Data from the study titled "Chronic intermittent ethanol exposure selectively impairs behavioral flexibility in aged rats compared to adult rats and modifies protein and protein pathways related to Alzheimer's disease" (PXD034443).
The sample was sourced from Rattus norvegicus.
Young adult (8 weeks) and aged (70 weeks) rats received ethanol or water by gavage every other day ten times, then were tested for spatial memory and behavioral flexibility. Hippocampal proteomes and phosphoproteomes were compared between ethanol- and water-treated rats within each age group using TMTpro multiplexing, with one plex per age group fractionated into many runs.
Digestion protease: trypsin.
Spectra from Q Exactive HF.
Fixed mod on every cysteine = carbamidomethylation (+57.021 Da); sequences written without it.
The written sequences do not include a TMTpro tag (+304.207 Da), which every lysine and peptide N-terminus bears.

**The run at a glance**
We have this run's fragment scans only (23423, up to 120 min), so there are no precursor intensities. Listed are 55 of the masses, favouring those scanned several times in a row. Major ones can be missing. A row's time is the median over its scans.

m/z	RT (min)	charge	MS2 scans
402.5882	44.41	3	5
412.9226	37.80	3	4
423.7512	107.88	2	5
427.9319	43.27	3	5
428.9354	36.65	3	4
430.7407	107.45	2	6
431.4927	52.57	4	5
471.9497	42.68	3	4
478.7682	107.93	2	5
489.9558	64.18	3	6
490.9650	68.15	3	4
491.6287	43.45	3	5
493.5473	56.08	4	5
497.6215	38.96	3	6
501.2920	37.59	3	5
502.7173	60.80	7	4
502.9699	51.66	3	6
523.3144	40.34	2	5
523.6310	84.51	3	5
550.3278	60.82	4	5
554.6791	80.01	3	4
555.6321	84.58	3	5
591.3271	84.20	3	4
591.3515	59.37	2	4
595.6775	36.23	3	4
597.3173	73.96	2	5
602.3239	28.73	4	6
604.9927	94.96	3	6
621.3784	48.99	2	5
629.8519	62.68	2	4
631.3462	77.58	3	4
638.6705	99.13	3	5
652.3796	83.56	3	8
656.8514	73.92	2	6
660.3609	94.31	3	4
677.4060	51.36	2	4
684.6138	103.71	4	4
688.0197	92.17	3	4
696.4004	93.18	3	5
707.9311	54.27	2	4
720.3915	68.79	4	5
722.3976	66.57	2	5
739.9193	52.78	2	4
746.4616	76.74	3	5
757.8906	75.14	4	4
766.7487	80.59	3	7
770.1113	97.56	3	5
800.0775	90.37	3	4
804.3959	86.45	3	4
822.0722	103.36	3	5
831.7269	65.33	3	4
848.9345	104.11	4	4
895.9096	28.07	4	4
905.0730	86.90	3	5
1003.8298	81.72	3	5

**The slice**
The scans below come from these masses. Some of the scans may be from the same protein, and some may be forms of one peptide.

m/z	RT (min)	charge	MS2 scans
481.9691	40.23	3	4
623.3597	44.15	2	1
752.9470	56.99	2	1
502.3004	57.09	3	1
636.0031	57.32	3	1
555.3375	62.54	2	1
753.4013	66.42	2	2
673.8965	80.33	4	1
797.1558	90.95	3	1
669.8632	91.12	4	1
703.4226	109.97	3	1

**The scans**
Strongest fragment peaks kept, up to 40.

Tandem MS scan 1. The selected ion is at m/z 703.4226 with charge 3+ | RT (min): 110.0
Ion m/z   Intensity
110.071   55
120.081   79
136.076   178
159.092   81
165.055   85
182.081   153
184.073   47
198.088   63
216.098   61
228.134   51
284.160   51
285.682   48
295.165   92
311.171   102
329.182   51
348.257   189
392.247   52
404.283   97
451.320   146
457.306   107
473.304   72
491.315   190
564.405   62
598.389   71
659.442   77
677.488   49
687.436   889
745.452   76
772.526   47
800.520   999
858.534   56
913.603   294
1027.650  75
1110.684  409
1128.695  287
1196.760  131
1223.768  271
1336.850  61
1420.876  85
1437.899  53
Labelled peaks: 182.081 = y1, 295.165 = y2, 404.283 = b1, 491.315 = b2, 687.436 = b4, 800.520 = b5, 913.603 = b6, 1027.650 = b7, 1128.695 = b8, 473.304 = b2-H2O, 1110.684 = b8-H2O, 1223.768 = b9-H2O, 1336.850 = b10-H2O, 1437.899 = b11-H2O, 659.442 = a4, 772.526 = a5, 198.088 = internal-NT-H2O, 216.098 = internal-NT, 228.134 = internal-IN, 284.160 = internal-SPV, 311.171 = internal-INT-H2O, 329.182 = internal-INT, 136.076 = imm. Y
Matches:
1) VSPVIINTIITVTSALY (very high, 99%)

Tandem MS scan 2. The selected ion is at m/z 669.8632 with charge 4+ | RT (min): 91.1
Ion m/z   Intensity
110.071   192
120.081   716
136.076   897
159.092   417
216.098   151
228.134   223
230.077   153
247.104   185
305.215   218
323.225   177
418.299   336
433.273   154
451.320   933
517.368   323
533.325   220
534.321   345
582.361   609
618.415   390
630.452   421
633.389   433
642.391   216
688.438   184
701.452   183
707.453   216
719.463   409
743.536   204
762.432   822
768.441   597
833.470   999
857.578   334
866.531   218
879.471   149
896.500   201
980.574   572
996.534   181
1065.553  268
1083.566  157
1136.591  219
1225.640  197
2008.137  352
Labelled peaks: 451.320 = y1, 582.361 = y2, 768.441 = y3, 896.500 = y4, 433.273 = b1, 534.321 = b2, 633.389 = b3, 762.432 = b4, 833.470 = b5, 996.534 = b6, 1083.566 = b7, 1225.640 = b9, 879.471 = y4-NH3, 1065.553 = b7-H2O, 1136.591 = b8-H2O, 216.098 = internal-QS, 228.134 = internal-VQ, 136.076 = imm. Y, 159.092 = imm. W, 305.215 = whole tag
Matches:
1) QTVEAYSAAVQSQLQWMK (very high, 99%)

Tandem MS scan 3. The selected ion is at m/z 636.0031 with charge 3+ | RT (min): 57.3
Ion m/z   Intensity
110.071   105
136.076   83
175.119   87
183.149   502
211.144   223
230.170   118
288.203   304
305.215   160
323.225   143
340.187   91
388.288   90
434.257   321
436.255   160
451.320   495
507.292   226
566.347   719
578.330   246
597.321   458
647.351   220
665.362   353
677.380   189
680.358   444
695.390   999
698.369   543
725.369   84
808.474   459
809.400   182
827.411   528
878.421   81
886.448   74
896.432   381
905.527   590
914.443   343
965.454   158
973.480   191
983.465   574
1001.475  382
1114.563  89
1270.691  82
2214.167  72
Labelled peaks: 451.320 = y1, 566.347 = y2, 695.390 = y3, 808.474 = y4, 905.527 = y5, 434.257 = b1, 597.321 = b2, 698.369 = b3, 827.411 = b4, 914.443 = b5, 1001.475 = b6, 677.380 = y3-H2O, 680.358 = b3-H2O, 809.400 = b4-H2O, 896.432 = b5-H2O, 983.465 = b6-H2O, 886.448 = a5, 973.480 = a6, 183.149 = internal-PL-CO, 211.144 = internal-PL, 340.187 = internal-PLE, 136.076 = imm. Y, 305.215 = whole tag
Matches:
1) EYTESSPLEDK (very high, 99%)

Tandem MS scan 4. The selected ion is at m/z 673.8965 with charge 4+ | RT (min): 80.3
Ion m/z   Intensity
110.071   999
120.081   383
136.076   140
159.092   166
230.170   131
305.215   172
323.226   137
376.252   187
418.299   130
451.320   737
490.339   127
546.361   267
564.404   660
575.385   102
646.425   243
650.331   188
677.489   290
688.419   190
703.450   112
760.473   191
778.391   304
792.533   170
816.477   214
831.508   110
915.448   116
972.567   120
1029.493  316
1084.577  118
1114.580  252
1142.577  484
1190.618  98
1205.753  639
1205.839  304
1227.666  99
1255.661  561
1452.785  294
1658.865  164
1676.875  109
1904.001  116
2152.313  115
Labelled peaks: 451.320 = y1, 564.404 = y2, 677.489 = y3, 650.331 = b3, 778.391 = b4, 915.448 = b5, 1029.493 = b7, 1142.577 = b8, 1255.661 = b9, 1114.580 = a8, 1227.666 = a9, 110.071 = imm. H, 305.215 = whole tag
Matches:
1) DTEQHGGLIPVHSLNLLLK (very high, 99%)

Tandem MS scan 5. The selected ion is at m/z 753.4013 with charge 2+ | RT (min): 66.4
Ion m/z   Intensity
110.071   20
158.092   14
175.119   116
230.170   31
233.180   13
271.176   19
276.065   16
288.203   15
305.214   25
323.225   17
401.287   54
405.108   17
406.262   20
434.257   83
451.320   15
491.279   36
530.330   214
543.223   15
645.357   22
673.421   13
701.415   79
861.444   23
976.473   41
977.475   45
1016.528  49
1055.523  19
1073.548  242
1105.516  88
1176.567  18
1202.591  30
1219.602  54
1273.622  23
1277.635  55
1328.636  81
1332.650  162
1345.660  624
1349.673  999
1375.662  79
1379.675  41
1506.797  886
Labelled peaks: 175.119 = y1, 288.203 = y2, 401.287 = y3, 530.330 = y4, 645.357 = y5, 434.257 = b1, 491.279 = b2, 701.415 = b4, 861.444 = b5, 976.473 = b6, 1105.516 = b7, 158.092 = y1-NH3, 271.176 = y2-NH3, 1055.523 = y9-NH3, 406.262 = a1, 673.421 = a4, 305.214 = whole tag, 977.475 = b6 13C
Matches:
1) EGPLCDELIR (very high, 99%)

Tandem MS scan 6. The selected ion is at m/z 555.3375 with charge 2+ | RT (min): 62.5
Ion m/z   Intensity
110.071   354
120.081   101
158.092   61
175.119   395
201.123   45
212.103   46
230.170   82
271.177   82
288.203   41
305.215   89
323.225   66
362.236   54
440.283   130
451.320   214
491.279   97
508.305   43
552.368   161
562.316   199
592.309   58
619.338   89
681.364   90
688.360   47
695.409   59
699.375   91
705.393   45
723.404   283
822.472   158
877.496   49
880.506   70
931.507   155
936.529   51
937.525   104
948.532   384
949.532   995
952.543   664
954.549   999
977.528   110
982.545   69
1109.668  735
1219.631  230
Labelled peaks: 175.119 = y1, 288.203 = y2, 723.404 = b4, 822.472 = b5, 158.092 = y1-NH3, 271.177 = y2-NH3, 592.309 = b3-H2O, 705.393 = b4-H2O, 695.409 = a4, 1109.668 = precursor, 305.215 = whole tag
Matches:
1) SMSIVLR (high, 90%)

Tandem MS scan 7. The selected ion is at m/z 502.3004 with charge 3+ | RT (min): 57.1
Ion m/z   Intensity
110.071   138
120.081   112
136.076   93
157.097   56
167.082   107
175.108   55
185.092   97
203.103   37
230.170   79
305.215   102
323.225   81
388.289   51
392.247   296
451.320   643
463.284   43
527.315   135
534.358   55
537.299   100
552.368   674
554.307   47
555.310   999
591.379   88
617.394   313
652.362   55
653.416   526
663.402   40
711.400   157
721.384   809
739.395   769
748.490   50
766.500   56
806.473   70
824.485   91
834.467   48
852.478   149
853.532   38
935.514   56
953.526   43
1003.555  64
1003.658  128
Labelled peaks: 451.320 = y1, 552.368 = y2, 653.416 = y3, 766.500 = y4, 853.532 = y5, 392.247 = b1, 555.310 = b2, 652.362 = b3, 739.395 = b4, 852.478 = b5, 953.526 = b6, 534.358 = y2-H2O, 748.490 = y4-H2O, 537.299 = b2-H2O, 721.384 = b4-H2O, 834.467 = b5-H2O, 935.514 = b6-H2O, 527.315 = a2, 711.400 = a4, 824.485 = a5, 157.097 = internal-PS-CO, 167.082 = internal-PS-H2O, 175.108 = internal-TT-CO, 185.092 = internal-PS, 203.103 = internal-TT, 136.076 = imm. Y, 305.215 = whole tag
Matches:
1) SYPSLTTK (very high, 99%)

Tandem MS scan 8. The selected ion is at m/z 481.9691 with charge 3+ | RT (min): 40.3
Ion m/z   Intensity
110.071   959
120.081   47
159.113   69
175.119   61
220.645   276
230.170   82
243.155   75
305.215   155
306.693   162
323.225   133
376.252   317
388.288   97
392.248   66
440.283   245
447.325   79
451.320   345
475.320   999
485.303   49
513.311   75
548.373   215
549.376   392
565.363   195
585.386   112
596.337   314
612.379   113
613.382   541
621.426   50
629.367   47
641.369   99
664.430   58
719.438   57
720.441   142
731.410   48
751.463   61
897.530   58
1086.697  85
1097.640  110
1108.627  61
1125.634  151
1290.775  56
Labelled peaks: 451.320 = y1, 548.373 = y2, 719.438 = y4, 376.252 = b1, 475.320 = b2, 612.379 = b3, 306.693 = b3^2, 447.325 = a2, 110.071 = imm. H, 305.215 = whole tag
Matches:
1) AVHIGNPK (very high, 99%)

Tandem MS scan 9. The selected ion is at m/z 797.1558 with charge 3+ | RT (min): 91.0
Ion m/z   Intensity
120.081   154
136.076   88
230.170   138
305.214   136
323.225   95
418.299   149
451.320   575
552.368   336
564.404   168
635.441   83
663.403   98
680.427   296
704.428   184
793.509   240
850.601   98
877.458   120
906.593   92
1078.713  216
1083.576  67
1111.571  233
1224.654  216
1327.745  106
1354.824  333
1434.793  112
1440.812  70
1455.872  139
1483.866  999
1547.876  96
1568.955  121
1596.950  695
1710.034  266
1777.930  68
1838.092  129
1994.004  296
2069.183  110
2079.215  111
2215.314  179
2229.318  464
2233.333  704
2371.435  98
Labelled peaks: 451.320 = y1, 552.368 = y2, 680.427 = y3, 793.509 = y4, 906.593 = y5, 418.299 = b1, 850.601 = b2, 1078.713 = b4, 1354.824 = b6, 1483.866 = b7, 1596.950 = b8, 1710.034 = b9, 1838.092 = b10, 663.403 = y3-NH3, 1455.872 = a7, 1568.955 = a8, 120.081 = imm. F, 305.214 = whole tag
Matches:
1) IKVEFEELLQTK (very high, 99%)

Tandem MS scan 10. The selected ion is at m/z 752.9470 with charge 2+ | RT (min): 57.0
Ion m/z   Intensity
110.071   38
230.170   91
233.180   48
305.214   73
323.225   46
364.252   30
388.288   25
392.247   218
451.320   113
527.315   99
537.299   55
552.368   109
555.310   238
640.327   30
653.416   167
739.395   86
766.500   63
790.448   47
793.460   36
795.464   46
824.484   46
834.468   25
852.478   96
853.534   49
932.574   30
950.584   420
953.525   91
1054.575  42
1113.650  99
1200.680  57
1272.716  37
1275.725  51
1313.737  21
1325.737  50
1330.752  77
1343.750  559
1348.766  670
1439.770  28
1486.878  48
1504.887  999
Same neutral mass as scan 7, at another charge and at about the same time. The peaks in common include scan 7's b4, b5, b6, y1, y2, y3, y4 and y5.
Labelled peaks: 451.320 = y1, 552.368 = y2, 653.416 = y3, 766.500 = y4, 853.534 = y5, 950.584 = y6, 1113.650 = y7, 392.247 = b1, 555.310 = b2, 739.395 = b4, 852.478 = b5, 953.525 = b6, 1054.575 = b7, 932.574 = y6-H2O, 537.299 = b2-H2O, 834.468 = b5-H2O, 364.252 = a1, 527.315 = a2, 824.484 = a5, 1504.887 = precursor, 305.214 = whole tag
Matches:
1) SYPSLTTK (very high, 99%)

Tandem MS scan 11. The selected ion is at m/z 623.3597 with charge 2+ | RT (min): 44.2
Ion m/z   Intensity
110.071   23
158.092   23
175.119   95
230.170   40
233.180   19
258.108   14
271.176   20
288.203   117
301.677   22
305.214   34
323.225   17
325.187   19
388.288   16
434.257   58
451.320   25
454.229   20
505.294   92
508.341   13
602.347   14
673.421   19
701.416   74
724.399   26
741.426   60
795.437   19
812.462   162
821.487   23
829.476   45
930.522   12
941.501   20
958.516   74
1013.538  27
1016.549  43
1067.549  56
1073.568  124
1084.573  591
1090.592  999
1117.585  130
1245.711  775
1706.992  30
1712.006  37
Labelled peaks: 175.119 = y1, 288.203 = y2, 741.426 = y6, 812.462 = y7, 434.257 = b1, 505.294 = b2, 602.347 = b3, 701.416 = b4, 829.476 = b5, 958.516 = b6, 158.092 = y1-NH3, 271.176 = y2-NH3, 724.399 = y6-NH3, 795.437 = y7-NH3, 673.421 = a4, 930.522 = a6, 1245.711 = precursor, 325.187 = internal-PVQ, 454.229 = internal-PVQE, 305.214 = whole tag
Matches:
1) EAPVQELR (very high, 99%)

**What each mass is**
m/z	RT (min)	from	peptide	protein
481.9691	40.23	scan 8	AVHIGNPK	Farsb
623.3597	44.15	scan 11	EAPVQELR	Vps13a
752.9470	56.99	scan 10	SYPSLTTK	Eftud2
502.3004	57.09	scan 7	SYPSLTTK	Eftud2
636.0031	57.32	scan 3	EYTESSPLEDK	Vps13a
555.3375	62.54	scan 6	SMSIVLR	Vps13a
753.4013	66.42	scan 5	EGPLCDELIR	Eftud2
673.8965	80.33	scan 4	DTEQHGGLIPVHSLNLLLK	Vps13a
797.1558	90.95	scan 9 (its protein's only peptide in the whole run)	IKVEFEELLQTK	Pdzd8 (rests on one peptide)
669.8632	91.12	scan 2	QTVEAYSAAVQSQLQWMK	Macf1
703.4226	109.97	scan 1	VSPVIINTIITVTSALY	Vps13a

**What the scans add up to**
- Scans 1, 3, 4, 6 and 11: 5 peptides of Vacuolar protein sorting 13 homolog A (Vps13a, A0A8I6A4A2). These scans cover residues 495-501, 1536-1543, 1646-1662, 2576-2586 and 2784-2802 of its 3167 residues.
- Scans 5, 7 and 10: 2 peptides of 116 kDa U5 small nuclear ribonucleoprotein component (Eftud2, F1LM66). These scans cover residues 610-617 and 773-782 of its 969 residues.